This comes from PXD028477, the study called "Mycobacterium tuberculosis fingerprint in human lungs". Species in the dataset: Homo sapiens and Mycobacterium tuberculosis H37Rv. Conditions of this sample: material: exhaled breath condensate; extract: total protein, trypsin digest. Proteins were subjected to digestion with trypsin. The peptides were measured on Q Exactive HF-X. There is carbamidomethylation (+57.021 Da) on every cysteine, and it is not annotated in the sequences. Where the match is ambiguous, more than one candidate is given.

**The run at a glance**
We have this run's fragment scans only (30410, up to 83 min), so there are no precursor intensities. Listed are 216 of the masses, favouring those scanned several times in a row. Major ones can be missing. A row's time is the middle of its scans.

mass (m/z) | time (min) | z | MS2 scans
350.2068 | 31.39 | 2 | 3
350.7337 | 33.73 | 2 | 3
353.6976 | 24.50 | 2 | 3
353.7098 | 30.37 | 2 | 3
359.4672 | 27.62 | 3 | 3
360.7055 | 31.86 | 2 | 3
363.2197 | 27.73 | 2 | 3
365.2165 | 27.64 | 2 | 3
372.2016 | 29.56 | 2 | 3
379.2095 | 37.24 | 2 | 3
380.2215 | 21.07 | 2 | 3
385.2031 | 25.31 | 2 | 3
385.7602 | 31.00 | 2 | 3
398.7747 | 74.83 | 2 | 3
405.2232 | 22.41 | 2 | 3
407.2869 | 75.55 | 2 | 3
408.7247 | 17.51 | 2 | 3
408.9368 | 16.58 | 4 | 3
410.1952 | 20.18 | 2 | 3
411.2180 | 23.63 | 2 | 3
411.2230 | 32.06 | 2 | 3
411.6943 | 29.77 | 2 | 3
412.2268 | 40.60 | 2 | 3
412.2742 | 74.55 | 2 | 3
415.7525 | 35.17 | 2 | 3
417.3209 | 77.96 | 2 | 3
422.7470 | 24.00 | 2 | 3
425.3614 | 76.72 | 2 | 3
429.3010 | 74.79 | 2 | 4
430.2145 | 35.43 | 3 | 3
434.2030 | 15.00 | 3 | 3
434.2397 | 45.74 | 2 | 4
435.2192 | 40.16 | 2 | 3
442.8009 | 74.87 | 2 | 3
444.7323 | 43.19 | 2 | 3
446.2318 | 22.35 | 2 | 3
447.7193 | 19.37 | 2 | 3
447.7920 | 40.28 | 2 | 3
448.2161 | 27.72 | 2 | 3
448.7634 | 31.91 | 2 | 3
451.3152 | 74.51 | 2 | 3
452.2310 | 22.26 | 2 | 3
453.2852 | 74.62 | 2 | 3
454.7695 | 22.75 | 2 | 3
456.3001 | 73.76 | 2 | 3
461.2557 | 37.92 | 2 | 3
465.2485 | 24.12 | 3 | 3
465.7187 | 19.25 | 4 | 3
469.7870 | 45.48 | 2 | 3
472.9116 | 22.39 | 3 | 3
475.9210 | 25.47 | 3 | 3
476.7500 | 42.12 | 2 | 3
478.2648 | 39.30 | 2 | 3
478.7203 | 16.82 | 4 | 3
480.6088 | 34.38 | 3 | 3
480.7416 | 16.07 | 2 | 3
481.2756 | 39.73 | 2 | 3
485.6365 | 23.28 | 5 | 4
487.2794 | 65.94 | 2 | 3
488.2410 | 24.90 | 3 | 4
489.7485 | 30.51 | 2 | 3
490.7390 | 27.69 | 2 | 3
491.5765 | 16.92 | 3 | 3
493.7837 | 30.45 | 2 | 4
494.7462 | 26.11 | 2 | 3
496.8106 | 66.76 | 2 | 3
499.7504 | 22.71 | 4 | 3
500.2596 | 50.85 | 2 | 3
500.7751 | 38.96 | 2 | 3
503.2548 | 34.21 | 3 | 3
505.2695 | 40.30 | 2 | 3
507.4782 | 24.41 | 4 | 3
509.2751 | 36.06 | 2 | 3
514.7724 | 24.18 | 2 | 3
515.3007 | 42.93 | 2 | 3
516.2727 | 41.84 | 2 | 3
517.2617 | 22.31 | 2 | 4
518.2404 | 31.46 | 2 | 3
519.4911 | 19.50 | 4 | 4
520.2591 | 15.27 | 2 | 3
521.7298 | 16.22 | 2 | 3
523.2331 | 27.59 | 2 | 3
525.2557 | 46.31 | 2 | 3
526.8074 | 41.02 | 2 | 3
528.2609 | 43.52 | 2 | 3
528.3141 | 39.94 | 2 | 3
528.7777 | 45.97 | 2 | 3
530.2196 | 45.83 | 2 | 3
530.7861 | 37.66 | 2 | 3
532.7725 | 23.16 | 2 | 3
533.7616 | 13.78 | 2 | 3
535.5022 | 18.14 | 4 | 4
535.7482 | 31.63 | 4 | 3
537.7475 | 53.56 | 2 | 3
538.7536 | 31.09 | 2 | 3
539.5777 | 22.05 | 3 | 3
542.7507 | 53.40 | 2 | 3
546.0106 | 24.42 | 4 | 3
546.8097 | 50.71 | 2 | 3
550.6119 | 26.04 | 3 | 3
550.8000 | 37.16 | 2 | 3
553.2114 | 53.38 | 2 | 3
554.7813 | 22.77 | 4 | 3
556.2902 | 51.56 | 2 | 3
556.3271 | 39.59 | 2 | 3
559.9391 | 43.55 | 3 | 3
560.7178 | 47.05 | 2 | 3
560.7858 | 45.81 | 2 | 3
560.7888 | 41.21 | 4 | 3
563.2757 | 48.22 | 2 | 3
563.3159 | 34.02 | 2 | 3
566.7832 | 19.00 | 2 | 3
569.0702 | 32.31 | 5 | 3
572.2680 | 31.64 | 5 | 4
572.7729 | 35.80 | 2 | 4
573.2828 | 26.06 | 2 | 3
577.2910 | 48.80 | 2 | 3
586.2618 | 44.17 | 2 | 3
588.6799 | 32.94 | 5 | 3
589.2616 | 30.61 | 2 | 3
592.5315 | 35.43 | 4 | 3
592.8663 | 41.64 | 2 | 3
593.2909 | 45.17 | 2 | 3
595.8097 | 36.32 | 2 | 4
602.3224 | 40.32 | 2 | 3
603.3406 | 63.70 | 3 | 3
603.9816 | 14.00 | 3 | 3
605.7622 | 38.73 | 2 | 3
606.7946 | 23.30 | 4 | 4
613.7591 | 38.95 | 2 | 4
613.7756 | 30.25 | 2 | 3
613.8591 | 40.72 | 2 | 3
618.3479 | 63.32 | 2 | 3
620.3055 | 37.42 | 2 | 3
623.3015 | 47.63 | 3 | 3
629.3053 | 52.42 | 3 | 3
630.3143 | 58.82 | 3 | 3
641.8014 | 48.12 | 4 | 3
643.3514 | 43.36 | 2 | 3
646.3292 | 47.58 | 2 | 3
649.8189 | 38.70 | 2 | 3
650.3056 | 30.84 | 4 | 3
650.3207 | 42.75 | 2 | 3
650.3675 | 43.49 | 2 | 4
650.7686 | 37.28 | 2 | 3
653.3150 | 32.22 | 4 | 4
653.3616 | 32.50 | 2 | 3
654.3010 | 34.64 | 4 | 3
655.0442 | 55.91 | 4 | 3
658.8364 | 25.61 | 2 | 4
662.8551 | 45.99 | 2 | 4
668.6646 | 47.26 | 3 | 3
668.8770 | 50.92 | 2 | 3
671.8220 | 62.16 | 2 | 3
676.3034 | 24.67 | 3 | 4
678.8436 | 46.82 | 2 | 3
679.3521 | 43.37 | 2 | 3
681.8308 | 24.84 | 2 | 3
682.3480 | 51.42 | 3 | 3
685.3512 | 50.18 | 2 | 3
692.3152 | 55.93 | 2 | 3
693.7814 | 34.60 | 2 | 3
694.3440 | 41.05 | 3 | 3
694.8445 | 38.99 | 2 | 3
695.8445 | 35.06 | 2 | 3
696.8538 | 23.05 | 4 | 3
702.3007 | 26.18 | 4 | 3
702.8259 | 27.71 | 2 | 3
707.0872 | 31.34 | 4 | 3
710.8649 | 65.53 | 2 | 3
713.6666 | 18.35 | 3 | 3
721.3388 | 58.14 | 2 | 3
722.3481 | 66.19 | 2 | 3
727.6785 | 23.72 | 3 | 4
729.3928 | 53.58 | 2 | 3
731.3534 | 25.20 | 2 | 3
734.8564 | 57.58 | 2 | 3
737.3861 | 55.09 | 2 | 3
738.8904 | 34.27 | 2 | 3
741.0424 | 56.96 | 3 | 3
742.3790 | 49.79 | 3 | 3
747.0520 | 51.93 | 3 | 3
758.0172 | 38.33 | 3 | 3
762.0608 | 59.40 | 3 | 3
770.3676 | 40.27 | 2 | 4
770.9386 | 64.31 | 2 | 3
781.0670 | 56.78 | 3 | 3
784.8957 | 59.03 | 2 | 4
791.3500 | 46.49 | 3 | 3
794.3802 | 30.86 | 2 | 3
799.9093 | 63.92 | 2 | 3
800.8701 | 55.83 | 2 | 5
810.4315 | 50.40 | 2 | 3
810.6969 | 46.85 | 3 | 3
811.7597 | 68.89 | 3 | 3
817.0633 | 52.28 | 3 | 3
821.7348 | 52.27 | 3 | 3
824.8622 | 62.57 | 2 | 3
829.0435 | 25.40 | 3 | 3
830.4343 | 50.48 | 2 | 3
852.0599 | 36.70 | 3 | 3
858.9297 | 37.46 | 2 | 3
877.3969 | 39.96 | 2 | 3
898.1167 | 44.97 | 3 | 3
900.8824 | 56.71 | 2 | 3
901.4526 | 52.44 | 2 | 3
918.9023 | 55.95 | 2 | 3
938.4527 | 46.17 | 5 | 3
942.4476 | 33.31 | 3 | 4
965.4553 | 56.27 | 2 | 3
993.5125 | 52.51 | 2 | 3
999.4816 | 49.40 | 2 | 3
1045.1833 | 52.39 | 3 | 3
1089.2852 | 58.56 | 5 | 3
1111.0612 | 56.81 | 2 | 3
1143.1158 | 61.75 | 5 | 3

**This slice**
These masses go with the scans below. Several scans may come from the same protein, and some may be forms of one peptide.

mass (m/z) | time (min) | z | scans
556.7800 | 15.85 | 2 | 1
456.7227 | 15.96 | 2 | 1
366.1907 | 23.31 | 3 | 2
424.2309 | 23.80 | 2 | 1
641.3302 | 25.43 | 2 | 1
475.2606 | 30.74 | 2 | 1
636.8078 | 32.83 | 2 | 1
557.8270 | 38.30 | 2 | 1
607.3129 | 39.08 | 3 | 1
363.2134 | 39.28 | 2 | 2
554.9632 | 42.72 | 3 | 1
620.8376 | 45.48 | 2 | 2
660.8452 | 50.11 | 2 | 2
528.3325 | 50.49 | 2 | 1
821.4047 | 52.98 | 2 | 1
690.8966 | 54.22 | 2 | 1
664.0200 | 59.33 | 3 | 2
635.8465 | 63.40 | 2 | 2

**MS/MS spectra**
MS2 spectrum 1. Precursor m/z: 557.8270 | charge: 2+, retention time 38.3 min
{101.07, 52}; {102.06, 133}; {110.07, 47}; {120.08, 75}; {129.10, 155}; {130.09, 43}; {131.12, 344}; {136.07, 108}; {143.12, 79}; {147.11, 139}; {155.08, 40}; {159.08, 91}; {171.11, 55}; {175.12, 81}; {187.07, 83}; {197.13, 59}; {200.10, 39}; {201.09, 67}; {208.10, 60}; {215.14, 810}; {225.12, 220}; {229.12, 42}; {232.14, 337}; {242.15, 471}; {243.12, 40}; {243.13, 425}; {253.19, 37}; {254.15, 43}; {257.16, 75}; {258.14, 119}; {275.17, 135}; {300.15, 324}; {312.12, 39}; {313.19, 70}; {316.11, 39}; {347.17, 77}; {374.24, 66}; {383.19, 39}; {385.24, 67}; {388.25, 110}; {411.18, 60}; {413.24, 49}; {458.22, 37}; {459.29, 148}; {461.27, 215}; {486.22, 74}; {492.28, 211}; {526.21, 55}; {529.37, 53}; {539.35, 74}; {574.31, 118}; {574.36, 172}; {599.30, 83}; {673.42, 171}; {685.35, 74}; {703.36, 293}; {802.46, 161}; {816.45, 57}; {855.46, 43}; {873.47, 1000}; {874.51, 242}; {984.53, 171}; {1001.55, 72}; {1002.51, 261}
Best candidate: IQAEVLSNLK
ID confidence: high, 99%
Alternatives: none
Protein: Conserved protein (Rv3718c, I6XI16)
Peak identities: b2 242.15, b2-17 225.12, y4 461.27, y9-18^2+ 492.28, y9-17 984.53, y6 673.42, y7 802.46, y1-18 129.10, y1 147.11, immonium E 102.06, y9 1001.55, b3 313.19, y3 374.24, immonium Q 101.07, b8 855.46, y1-17 130.09
Looks chimeric with: LEGLEDALQK [z=2] - b2 243.13, y2 275.17, b3 300.15, y3 388.25, b4 413.24, y4 459.29, y6 703.36, y7 816.45, y9 1002.51

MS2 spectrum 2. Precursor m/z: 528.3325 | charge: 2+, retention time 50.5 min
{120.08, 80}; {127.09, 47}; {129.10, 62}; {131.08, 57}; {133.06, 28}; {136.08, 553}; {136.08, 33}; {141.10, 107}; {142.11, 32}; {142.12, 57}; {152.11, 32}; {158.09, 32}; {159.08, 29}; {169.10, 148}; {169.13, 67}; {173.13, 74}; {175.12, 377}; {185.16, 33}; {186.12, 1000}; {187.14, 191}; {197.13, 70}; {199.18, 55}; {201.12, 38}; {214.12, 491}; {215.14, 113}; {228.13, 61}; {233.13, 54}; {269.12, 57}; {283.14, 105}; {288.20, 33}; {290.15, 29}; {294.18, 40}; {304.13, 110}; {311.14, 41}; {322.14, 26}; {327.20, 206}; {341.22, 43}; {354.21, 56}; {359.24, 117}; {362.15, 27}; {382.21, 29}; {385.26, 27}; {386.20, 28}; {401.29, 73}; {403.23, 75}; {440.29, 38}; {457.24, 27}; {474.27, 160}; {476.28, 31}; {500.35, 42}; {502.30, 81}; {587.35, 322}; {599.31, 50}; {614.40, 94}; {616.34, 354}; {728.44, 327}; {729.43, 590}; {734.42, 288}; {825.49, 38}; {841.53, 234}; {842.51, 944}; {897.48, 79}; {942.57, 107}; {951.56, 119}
Best candidate: LTINNVLLR
ID confidence: high, 99%
Alternatives: none
Protein: Putative lipoprotein LpqE (lpqE, P9WK63)
Peak identities: y1 175.12, y6 728.44, y7 841.53, a2 187.14, b2 215.14, y8 942.57, y5 614.40, y3 401.29, b2-18 197.13, y4 500.35, y2 288.20, y1-17 158.09
Looks chimeric with: GTYFIDLAR [z=2] - b2 159.08, b3 322.14, y3 359.24, y4 474.27, y5 587.35, y6 734.42, y7 897.48

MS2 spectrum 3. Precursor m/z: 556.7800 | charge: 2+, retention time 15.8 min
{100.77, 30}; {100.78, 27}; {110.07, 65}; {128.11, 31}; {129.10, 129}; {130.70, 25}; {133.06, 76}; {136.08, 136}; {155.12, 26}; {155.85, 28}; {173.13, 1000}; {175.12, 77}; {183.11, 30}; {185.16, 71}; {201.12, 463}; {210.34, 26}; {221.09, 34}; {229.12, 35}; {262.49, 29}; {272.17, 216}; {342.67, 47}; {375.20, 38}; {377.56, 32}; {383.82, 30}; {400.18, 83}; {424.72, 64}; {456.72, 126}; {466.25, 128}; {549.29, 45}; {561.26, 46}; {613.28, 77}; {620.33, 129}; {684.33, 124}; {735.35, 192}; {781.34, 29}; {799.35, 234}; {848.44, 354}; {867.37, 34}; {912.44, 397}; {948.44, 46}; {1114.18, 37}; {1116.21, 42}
Best candidate: TVLDAM(+15.99)GHPR
ID confidence: high, 99%
Alternatives: none
Protein: Putative L-lactate dehydrogenase (lldD, P9WND5)
Peak identities: a2 173.13, b2 201.12, y8 912.44, y8-64 848.44, y7 799.35, y2 272.17, y7-64 735.35, y6-64 620.33, y4 466.25, y8^2+ 456.72, y6 684.33, y7^2+ 400.18, y1 175.12, y5 613.28, immonium H 110.07, y8-64^2+ 424.72, y6^2+ 342.67, y5-64 549.29, internal LD 229.12, b2-18 183.11, y7-18 781.34

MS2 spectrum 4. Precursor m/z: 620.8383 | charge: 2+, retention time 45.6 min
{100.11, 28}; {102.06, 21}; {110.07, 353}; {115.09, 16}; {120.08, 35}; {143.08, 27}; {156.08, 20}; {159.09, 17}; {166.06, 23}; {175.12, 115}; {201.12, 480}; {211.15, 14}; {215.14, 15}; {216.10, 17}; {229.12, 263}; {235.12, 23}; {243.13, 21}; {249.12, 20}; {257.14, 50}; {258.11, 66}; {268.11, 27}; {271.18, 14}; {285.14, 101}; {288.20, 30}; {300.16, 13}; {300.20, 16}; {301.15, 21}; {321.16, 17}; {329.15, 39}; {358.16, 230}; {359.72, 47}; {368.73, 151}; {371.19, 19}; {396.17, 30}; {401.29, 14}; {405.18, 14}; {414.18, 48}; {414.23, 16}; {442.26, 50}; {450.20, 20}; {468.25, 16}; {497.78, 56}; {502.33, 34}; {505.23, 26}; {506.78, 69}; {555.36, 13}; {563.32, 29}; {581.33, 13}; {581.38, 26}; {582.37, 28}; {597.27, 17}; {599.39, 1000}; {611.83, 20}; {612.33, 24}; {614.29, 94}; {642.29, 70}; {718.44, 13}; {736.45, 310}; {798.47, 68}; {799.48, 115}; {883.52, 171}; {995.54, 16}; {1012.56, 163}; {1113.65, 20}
Best candidate: DIEFHPTILR
ID confidence: high, 99%
Alternatives: none
Protein: Putative L-lactate dehydrogenase (lldD, P9WND5)
Peak identities: y5 599.39, a2 201.12, immonium H 110.07, y6 736.45, b2 229.12, b3 358.16, y7 883.52, y8 1012.56, y6^2+ 368.73, y1 175.12, internal FH 285.14, a5 614.29, b5 642.29, y8^2+ 506.78, y8-18^2+ 497.78, y7^2+ 442.26, internal FH-28 257.14, internal EFH 414.18, y6-18^2+ 359.72, immonium F 120.08, y4 502.33, y2 288.20, internal EFH-18 396.17, y9^2+ 563.32, b4 505.23, y5-18 581.38, parent-17^2+ 612.33, internal HP 235.12, immonium E 102.06, internal IE 243.13, parent-18^2+ 611.83, y5^2+ 300.20, y8-17 995.54, internal TI 215.14, y3 401.29, y2-17 271.18, y6-18 718.44

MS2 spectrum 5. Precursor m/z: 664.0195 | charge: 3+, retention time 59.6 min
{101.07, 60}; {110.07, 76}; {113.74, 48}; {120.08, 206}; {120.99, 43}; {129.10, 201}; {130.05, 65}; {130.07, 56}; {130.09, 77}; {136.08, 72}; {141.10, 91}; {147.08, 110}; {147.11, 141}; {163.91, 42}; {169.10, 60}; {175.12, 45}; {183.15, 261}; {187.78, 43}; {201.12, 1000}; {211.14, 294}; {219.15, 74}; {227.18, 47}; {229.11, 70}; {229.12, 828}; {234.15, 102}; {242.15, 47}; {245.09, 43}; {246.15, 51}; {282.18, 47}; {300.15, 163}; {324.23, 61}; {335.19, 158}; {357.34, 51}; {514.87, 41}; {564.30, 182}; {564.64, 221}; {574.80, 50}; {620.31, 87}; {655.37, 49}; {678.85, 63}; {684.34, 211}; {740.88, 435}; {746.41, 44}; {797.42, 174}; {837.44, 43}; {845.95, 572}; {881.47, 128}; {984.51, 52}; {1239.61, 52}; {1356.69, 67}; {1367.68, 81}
Best candidate: DLAPLLQFNRPQFDTSK
ID confidence: high, 99%
Alternatives: none
Protein: Putative L-lactate dehydrogenase (lldD, P9WND5)
Peak identities: a2 201.12, b2 229.12, y14^2+ 845.95, y12^2+ 740.88, internal PL 211.14, internal PL-28 183.15, y14^3+ isotope 564.64, y11^2+ 684.34, immonium F 120.08, y1-18 129.10, y14^3+ 564.30, y13^2+ 797.42, b3 300.15, y3 335.19, y1 147.11, y15^2+ 881.47, y2 234.15, internal AP-28 141.10, y10^2+ 620.31, y11 1367.68, y1-17 130.09, internal PLL 324.23, internal AP 169.10, immonium Q 101.07, y10 1239.61, internal LQ 242.15, internal LAP 282.18, internal LL 227.18, y14-17^2+ 837.44

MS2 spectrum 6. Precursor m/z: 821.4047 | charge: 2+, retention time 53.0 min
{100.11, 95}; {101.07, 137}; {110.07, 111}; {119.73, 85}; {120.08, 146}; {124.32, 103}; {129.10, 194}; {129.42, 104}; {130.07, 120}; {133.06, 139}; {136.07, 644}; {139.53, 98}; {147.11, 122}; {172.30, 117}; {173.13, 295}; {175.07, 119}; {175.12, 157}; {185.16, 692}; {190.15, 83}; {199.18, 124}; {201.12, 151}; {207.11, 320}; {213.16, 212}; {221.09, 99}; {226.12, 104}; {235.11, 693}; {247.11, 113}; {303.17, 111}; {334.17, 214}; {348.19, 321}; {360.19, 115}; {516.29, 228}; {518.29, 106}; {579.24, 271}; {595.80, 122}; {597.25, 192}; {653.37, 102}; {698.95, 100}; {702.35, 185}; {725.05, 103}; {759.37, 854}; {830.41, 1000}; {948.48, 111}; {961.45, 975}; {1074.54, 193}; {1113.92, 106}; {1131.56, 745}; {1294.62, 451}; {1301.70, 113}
Best candidate: AYLYGLMAGGEAGVNR
ID confidence: high, 99%
Alternatives: none
Protein: Putative L-lactate dehydrogenase (lldD, P9WND5)
Peak identities: y9 830.41, y10 961.45, y8 759.37, y12 1131.56, b2 235.11, immonium Y 136.07, y13 1294.62, b3 348.19, a2 207.11, y5 516.29, internal LYG 334.17, y11 1074.54, y7 702.35, y1 175.12, internal YG 221.09

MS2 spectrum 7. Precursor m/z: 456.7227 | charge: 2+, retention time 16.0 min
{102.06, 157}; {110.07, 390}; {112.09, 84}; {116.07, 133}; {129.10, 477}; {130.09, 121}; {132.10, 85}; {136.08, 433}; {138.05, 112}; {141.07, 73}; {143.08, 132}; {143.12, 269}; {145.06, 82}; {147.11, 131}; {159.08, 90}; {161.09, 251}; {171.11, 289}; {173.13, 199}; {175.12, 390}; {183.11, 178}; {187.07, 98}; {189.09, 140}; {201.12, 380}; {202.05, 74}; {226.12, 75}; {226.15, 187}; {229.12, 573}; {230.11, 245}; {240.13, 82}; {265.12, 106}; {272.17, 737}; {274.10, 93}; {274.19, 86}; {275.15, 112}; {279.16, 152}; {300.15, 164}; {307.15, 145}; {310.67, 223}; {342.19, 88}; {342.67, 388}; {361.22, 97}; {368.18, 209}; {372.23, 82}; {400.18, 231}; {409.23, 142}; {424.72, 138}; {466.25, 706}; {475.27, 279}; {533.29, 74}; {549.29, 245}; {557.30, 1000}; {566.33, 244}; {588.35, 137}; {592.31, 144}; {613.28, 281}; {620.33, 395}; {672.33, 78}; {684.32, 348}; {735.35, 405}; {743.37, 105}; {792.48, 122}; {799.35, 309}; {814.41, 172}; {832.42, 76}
Against scan 3, this peptide measures about 200.11 Da lighter. Shared peaks include scan 3's y1, y2, y4, y5, y6, y6^2+, y7 and y7^2+.
Best candidate: LDAM(+15.99)GHPR
ID confidence: high, 99%
Alternatives: none
Protein: Putative L-lactate dehydrogenase (lldD, P9WND5)
Peak identities: y2 272.17, y4 466.25, b2 229.12, y7-64 735.35, y6-64 620.33, immonium H 110.07, y1 175.12, y6^2+ 342.67, a2 201.12, y6 684.32, y7 799.35, y5 613.28, y5-64 549.29, y7^2+ 400.18, y6-64^2+ 310.67, y7-64^2+ 368.18, b3 300.15, y5^2+ 307.15, y3 409.23, parent-64^2+ 424.72, y5-64^2+ 275.15, immonium R-17 112.09

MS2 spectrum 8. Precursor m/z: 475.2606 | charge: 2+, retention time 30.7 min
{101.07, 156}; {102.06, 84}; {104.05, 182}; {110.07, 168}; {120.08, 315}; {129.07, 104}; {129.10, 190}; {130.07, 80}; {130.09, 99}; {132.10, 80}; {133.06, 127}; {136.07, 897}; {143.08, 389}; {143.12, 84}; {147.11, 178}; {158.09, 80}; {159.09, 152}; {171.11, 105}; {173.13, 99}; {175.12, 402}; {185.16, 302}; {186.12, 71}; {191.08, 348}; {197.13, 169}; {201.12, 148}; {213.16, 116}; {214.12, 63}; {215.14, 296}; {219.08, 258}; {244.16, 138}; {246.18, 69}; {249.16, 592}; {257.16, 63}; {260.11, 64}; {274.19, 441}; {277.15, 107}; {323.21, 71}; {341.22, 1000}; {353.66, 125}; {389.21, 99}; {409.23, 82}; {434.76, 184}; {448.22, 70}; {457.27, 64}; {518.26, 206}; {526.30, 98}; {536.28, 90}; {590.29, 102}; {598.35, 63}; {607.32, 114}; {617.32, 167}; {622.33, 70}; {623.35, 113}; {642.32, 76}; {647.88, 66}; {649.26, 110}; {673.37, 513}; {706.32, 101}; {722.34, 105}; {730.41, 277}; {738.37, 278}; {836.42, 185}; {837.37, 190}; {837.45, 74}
Best candidate: IYFGQPPK
ID confidence: high, 99%
Alternatives: none
Protein: Oligoribonuclease (orn, P9WIU1)
Peak identities: y3 341.22, immonium Y 136.07, a2 249.16, y6 673.37, immonium F 120.08, y1-18 129.10, y7 836.42, y1 147.11, immonium Q 101.07, y2 244.16, b2 277.15, y1-17 130.09, y5 526.30, y3-18 323.21
Looks chimeric with: IDDAVFDR [z=2] - y1 175.12, y4 536.28, y5 607.32, y6 722.34, y7 837.37

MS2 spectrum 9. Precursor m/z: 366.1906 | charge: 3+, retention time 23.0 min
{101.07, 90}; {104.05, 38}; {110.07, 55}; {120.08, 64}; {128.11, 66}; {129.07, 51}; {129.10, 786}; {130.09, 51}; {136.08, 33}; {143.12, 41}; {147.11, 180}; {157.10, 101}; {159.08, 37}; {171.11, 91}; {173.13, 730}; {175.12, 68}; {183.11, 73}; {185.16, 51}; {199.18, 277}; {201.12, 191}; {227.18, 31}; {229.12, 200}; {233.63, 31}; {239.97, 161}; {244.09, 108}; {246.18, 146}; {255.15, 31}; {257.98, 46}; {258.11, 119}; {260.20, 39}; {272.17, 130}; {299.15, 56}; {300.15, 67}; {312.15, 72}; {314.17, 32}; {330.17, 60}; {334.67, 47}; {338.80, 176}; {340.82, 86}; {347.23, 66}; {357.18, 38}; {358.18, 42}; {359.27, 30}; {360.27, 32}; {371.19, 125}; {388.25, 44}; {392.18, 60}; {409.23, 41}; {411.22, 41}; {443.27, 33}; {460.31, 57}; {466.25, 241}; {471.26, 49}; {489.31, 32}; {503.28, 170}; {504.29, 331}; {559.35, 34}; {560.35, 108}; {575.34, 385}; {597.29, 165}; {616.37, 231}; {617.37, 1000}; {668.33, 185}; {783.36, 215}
Compared with scan 3, this peptide measures about 16.00 Da lighter. The peaks in common include that scan's b2, y1, y2 and y4. Shifted by that mass, divided by the ion's charge: that scan's y5 to 597.29, y6 to 668.33, y6^2+ to 334.67, y7 to 783.36, y7^2+ to 392.18.
Best candidate: TVLDAMGHPR
ID confidence: high, 99%
Alternatives: none
Protein: Putative L-lactate dehydrogenase (lldD, P9WND5)
Peak identities: a2 173.13, y4 466.25, y7 783.36, b2 201.12, y6 668.33, y5 597.29, y2 272.17, b2-18 183.11, y1 175.12, internal LDA 300.15, y7^2+ 392.18, y5^2+ 299.15, immonium H 110.07, y6^2+ 334.67, y3 409.23, b4-18 411.22, immonium M 104.05, y2-17 255.15, y4^2+ 233.63
Looks chimeric with: IGAELVK [z=2] - y1 147.11, b2 171.11, y2 246.18, y3 359.27, b4 371.19, y5 559.35, y6 616.37

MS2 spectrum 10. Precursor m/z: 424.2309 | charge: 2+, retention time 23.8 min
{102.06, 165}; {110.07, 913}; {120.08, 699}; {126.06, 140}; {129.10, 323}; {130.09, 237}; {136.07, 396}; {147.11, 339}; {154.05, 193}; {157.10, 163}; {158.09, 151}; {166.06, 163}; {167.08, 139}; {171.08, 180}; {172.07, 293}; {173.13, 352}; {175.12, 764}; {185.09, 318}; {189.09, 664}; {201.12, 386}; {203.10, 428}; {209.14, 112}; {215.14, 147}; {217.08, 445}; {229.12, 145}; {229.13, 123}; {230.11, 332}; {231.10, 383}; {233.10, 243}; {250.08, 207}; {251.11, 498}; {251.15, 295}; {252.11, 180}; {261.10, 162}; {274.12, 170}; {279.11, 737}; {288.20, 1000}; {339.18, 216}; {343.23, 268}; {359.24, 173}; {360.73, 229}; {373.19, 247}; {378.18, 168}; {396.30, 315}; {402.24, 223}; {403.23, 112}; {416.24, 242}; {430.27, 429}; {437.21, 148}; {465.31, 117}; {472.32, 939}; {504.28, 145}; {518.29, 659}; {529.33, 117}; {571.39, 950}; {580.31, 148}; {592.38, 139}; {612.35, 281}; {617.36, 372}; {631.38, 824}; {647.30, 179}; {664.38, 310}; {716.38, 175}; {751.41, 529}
Best candidate: TEITDLR
ID confidence: fairly high, 90%
Alternatives: none
Protein: Keratin, type I cytoskeletal 15 (KRT15, P19012, Homo sapiens) (or a close relative)
Peak identities: y2 288.20, y1 175.12, a2 203.10, b2 231.10, y5 617.36, immonium E 102.06, y1-17 158.09, y4 504.28, y3 403.23

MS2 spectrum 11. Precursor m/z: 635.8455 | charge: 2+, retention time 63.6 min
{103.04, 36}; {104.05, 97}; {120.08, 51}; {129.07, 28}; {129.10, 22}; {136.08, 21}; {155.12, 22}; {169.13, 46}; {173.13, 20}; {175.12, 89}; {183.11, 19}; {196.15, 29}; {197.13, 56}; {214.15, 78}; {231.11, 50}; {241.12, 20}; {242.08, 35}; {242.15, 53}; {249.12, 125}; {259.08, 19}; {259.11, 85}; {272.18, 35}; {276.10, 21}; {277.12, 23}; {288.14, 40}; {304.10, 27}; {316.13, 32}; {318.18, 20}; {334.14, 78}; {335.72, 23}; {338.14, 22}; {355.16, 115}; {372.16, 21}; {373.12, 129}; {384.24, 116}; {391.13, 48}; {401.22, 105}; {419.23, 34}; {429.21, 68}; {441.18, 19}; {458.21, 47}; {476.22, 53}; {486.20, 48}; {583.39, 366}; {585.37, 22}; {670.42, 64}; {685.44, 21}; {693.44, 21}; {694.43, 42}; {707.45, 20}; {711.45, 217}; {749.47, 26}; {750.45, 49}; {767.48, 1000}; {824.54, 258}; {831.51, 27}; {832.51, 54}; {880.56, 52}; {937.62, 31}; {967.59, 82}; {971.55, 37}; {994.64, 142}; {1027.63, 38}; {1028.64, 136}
Best candidate: N(+0.98)GMSIPPALTLR
ID confidence: fairly high, 85%
Alternatives: something unlisted (very low, 15%)
Protein: Putative L-lactate dehydrogenase (lldD, P9WND5)
Peak identities: y7 767.48, b4-18 373.12, y7^2+ 384.24, immonium M 104.05, y1 175.12, y9 967.59, y6 670.42, y8 880.56, y7-17 750.45, b5-18 486.20, b4 391.13, b3 304.10, y7-18 749.47, y6^2+ 335.72, a3 276.10

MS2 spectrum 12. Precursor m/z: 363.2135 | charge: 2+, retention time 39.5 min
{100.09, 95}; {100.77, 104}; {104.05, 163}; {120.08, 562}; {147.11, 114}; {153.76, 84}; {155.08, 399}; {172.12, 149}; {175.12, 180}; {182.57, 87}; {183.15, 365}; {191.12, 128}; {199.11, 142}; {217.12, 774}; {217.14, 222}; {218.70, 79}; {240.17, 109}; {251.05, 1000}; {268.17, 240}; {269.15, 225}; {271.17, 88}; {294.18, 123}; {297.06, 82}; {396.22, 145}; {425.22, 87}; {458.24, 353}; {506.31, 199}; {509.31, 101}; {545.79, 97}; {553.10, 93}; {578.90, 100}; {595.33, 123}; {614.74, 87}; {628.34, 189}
Best candidate: LGPIGAPT
ID confidence: medium, 80%
Alternatives: something unlisted (very low, 20%)
Protein: Putative L-lactate dehydrogenase (lldD, P9WND5), if the peptide is right
Peak identities: y2 217.12, b3 268.17, y2-18 199.11, a3 240.17, b6 509.31

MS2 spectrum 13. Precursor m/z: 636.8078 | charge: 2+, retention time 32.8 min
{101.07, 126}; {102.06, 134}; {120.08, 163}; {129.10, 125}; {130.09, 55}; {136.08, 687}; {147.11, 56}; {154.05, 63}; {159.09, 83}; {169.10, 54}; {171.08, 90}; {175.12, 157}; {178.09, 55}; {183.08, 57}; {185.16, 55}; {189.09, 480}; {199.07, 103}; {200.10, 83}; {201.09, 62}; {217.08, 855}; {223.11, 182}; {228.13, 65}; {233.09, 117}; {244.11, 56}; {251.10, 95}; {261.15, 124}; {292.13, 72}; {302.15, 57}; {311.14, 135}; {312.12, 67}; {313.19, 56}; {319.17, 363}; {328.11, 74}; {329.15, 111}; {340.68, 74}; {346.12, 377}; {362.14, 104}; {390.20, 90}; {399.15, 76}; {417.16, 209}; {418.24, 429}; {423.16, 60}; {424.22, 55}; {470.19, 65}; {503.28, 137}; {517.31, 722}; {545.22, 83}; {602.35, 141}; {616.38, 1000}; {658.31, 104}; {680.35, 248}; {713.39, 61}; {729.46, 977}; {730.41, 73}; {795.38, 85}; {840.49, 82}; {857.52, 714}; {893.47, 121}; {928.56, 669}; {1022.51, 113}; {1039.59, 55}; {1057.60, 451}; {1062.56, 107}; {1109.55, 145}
Best candidate: YSEYQVLEGGK
ID confidence: high, 99%
Alternatives: none
Protein: Conserved protein (Rv3718c, I6XI16)
Peak identities: immonium Y 136.08, a2 223.11, y10 1109.55, y6 602.35, y5 503.28, immonium E 102.06, immonium Q 101.07, y1-18 129.10, y3 261.15, y8 893.47, b2-18 233.09, y9 1022.51, b3-18 362.14, b2 251.10, y4 390.20, y7 730.41, y7-17 713.39, y1 147.11, y1-17 130.09

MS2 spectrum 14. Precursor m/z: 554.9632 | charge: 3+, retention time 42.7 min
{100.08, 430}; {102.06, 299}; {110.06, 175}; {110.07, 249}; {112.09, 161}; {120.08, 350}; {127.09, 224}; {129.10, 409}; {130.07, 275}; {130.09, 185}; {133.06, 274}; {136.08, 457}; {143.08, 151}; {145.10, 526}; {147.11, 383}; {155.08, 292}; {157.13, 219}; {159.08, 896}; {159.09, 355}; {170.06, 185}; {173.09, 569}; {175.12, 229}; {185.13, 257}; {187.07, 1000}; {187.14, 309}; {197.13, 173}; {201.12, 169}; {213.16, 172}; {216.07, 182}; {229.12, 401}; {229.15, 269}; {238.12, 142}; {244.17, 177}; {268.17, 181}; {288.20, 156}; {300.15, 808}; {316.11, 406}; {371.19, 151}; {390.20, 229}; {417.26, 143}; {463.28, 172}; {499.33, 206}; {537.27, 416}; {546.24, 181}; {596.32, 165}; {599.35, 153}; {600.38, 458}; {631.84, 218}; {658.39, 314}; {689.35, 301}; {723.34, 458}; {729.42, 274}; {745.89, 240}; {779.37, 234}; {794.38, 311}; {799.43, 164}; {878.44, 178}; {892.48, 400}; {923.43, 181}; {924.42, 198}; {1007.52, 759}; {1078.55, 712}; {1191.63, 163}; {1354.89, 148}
Best candidate: ATLDALADYETVRPK
ID confidence: high, 99%
Alternatives: none
Protein: Conserved protein (Rv3718c, I6XI16)
Peak identities: internal LDA 300.15, y8 1007.52, y9 1078.55, b2 173.09, a2 145.10, y5 600.38, immonium Y 136.08, y1-18 129.10, y7 892.48, y1 147.11, y12^2+ 689.35, immonium E 102.06, b2-18 155.08, y6 729.42, y13^2+ 745.89, y11^2+ 631.84, y4 499.33, y1-17 130.09, b3-18 268.17, y2 244.17, y10^2+ 596.32, y10 1191.63, immonium R-17 112.09, internal DALA 371.19

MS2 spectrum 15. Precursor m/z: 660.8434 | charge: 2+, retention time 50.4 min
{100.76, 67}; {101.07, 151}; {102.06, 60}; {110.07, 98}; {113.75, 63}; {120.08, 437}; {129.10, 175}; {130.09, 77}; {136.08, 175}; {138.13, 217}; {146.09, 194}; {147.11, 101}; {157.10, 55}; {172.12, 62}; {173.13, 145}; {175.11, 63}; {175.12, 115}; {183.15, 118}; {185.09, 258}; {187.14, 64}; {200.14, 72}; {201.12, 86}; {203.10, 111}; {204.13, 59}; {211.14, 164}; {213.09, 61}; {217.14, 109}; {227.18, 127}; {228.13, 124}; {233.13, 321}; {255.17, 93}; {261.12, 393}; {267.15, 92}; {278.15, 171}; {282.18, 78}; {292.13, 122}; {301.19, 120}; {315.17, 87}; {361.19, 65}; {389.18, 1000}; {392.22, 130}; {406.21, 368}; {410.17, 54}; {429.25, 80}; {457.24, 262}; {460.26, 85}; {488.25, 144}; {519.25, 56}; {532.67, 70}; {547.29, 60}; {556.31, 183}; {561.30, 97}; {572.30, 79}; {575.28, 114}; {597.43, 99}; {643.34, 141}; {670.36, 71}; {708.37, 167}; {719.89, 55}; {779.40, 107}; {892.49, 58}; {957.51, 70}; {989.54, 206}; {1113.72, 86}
Best candidate: TTEPLAFASLDR
ID confidence: high, 99%
Alternatives: none
Protein: Putative L-lactate dehydrogenase (lldD, P9WND5)
Peak identities: immonium F 120.08, b2-18 185.09, y9 989.54, y6 708.37, y1 175.12, b2 203.10, y7 779.40, y5 561.30, a2 175.11, immonium E 102.06, y8 892.49

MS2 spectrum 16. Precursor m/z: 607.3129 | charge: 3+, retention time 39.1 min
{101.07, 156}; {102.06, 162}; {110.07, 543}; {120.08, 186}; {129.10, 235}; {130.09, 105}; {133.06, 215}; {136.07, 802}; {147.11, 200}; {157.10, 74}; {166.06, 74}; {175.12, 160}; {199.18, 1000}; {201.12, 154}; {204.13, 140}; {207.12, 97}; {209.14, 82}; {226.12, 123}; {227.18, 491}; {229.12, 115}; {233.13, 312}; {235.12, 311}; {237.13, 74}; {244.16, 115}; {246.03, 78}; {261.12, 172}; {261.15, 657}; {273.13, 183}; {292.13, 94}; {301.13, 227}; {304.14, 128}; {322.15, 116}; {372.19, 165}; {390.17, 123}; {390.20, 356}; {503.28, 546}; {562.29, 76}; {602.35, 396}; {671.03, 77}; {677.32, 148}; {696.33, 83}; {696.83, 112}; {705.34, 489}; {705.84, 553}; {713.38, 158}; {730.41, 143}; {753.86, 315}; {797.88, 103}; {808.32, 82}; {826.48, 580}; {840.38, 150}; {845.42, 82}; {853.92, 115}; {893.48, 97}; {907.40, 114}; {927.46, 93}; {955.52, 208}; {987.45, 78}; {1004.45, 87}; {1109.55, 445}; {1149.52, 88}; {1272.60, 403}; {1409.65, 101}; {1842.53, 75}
Relative to scan 13, the neutral mass is about 547.32 Da heavier. Shared peaks include scan 13's y1, y3, y4, y5, y6, y7, y8 and y10.
Best candidate: ILSPHYSEYQVLEGGK
ID confidence: high, 99%
Alternatives: none
Protein: Conserved protein (Rv3718c, I6XI16)
Peak identities: a2 199.18, immonium Y 136.07, y3 261.15, y12^2+ isotope 705.84, y5 503.28, immonium H 110.07, b2 227.18, y12^2+ 705.34, y10 1109.55, y11 1272.60, y6 602.35, y4 390.20, y13^2+ 753.86, internal PH 235.12, y1-18 129.10, internal HY 301.13, y1 147.11, internal HY-28 273.13, y4-18 372.19, immonium E 102.06, y7-17 713.38, immonium Q 101.07, internal LS 201.12, y7 730.41, y2 204.13, internal SPH-18 304.14, internal SPH 322.15, y15^2+ 853.92, y12-17^2+ 696.83, y1-17 130.09, y12 1409.65, internal PH-28 207.12, y8 893.48, internal YQ 292.13, b8 927.46, y12-18^2+ 696.33, y15-17^2+ 845.42

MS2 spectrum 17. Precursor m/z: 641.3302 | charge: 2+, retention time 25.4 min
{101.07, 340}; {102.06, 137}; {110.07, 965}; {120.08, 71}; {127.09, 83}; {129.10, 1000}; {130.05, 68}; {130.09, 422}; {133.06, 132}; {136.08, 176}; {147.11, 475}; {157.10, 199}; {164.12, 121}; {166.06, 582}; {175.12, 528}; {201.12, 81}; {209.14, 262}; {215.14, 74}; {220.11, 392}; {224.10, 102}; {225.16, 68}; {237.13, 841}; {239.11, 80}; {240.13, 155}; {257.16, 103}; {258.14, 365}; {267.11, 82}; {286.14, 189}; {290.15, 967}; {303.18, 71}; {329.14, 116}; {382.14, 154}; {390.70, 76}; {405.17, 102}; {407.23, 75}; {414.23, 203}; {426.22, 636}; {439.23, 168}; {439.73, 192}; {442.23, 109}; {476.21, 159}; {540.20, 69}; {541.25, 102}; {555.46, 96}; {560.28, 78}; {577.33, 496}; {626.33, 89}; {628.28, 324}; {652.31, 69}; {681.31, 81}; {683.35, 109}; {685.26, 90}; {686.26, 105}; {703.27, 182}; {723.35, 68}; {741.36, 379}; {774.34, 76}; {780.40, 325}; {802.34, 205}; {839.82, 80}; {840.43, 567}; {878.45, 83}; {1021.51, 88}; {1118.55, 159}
Best candidate: GVDGIVLSN(+0.98)HGGR
ID confidence: high, 98%
Alternatives: none
Protein: Putative L-lactate dehydrogenase (lldD, P9WND5)
Peak identities: a2 129.10, immonium H 110.07, y4 426.22, y8 840.43, y1 175.12, y7 741.36, y6 628.28, a5 414.23, b2 157.10, internal DGI 286.14, b4 329.14, b5 442.23, y5 541.25, y7-18 723.35

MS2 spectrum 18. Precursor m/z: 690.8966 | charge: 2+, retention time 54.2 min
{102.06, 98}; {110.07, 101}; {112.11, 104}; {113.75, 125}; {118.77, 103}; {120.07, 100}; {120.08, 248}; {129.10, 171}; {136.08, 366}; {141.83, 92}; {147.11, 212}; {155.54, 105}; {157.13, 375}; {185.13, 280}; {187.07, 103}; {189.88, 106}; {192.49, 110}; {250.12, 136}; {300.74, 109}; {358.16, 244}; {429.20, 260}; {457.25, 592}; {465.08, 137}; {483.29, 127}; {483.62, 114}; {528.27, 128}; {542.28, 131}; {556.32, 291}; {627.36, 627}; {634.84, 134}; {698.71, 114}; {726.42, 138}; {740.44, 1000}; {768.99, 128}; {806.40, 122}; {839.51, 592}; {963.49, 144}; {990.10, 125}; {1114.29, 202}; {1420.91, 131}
Best candidate: AIEDLVIAVPQGR
ID confidence: high, 99%
Alternatives: none
Protein: Putative L-lactate dehydrogenase (lldD, P9WND5)
Peak identities: y7 740.44, y6 627.36, y8 839.51, y4 457.25, a2 157.13, y5 556.32, b2 185.13, b4 429.20, internal IED 358.16, b5 542.28, immonium E 102.06

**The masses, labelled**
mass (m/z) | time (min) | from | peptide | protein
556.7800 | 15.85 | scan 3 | TVLDAM(+15.99)GHPR | lldD
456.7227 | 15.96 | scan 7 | LDAM(+15.99)GHPR | lldD
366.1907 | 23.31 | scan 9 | TVLDAMGHPR | lldD
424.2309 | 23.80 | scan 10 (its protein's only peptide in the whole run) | TEITDLR | KRT15 (or a close relative) (rests on one peptide)
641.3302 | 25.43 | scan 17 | GVDGIVLSN(+0.98)HGGR | lldD
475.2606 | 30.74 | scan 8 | IYFGQPPK | orn
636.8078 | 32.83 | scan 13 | YSEYQVLEGGK | Conserved protein (I6XI16)
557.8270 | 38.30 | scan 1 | IQAEVLSNLK | Conserved protein (I6XI16)
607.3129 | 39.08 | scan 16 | ILSPHYSEYQVLEGGK | Conserved protein (I6XI16)
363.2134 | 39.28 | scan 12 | LGPIGAPT (uncertain) | lldD, if the peptide is right
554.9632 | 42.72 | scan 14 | ATLDALADYETVRPK | Conserved protein (I6XI16)
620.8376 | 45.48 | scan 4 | DIEFHPTILR | lldD
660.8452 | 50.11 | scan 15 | TTEPLAFASLDR | lldD
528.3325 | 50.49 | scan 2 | LTINNVLLR | lpqE
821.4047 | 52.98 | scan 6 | AYLYGLMAGGEAGVNR | lldD
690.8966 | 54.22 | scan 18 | AIEDLVIAVPQGR | lldD
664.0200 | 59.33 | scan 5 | DLAPLLQFNRPQFDTSK | lldD
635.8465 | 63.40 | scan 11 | N(+0.98)GMSIPPALTLR | lldD

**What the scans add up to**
- Scans 1, 13, 14 and 16: 4 peptides of Conserved protein (Rv3718c, I6XI16). These scans cover residues 18-48 and 131-140 of its 147 residues.
- Scans 3, 4, 5, 6, 7, 9, 11, 15, 17 and 18: 9 peptides of Putative L-lactate dehydrogenase (lldD, P9WND5). These scans cover residues 12-28, 75-84, 143-155, 202-223, 230-241, 292-304 and 357-372 of its 414 residues. Scan 12 may belong here too.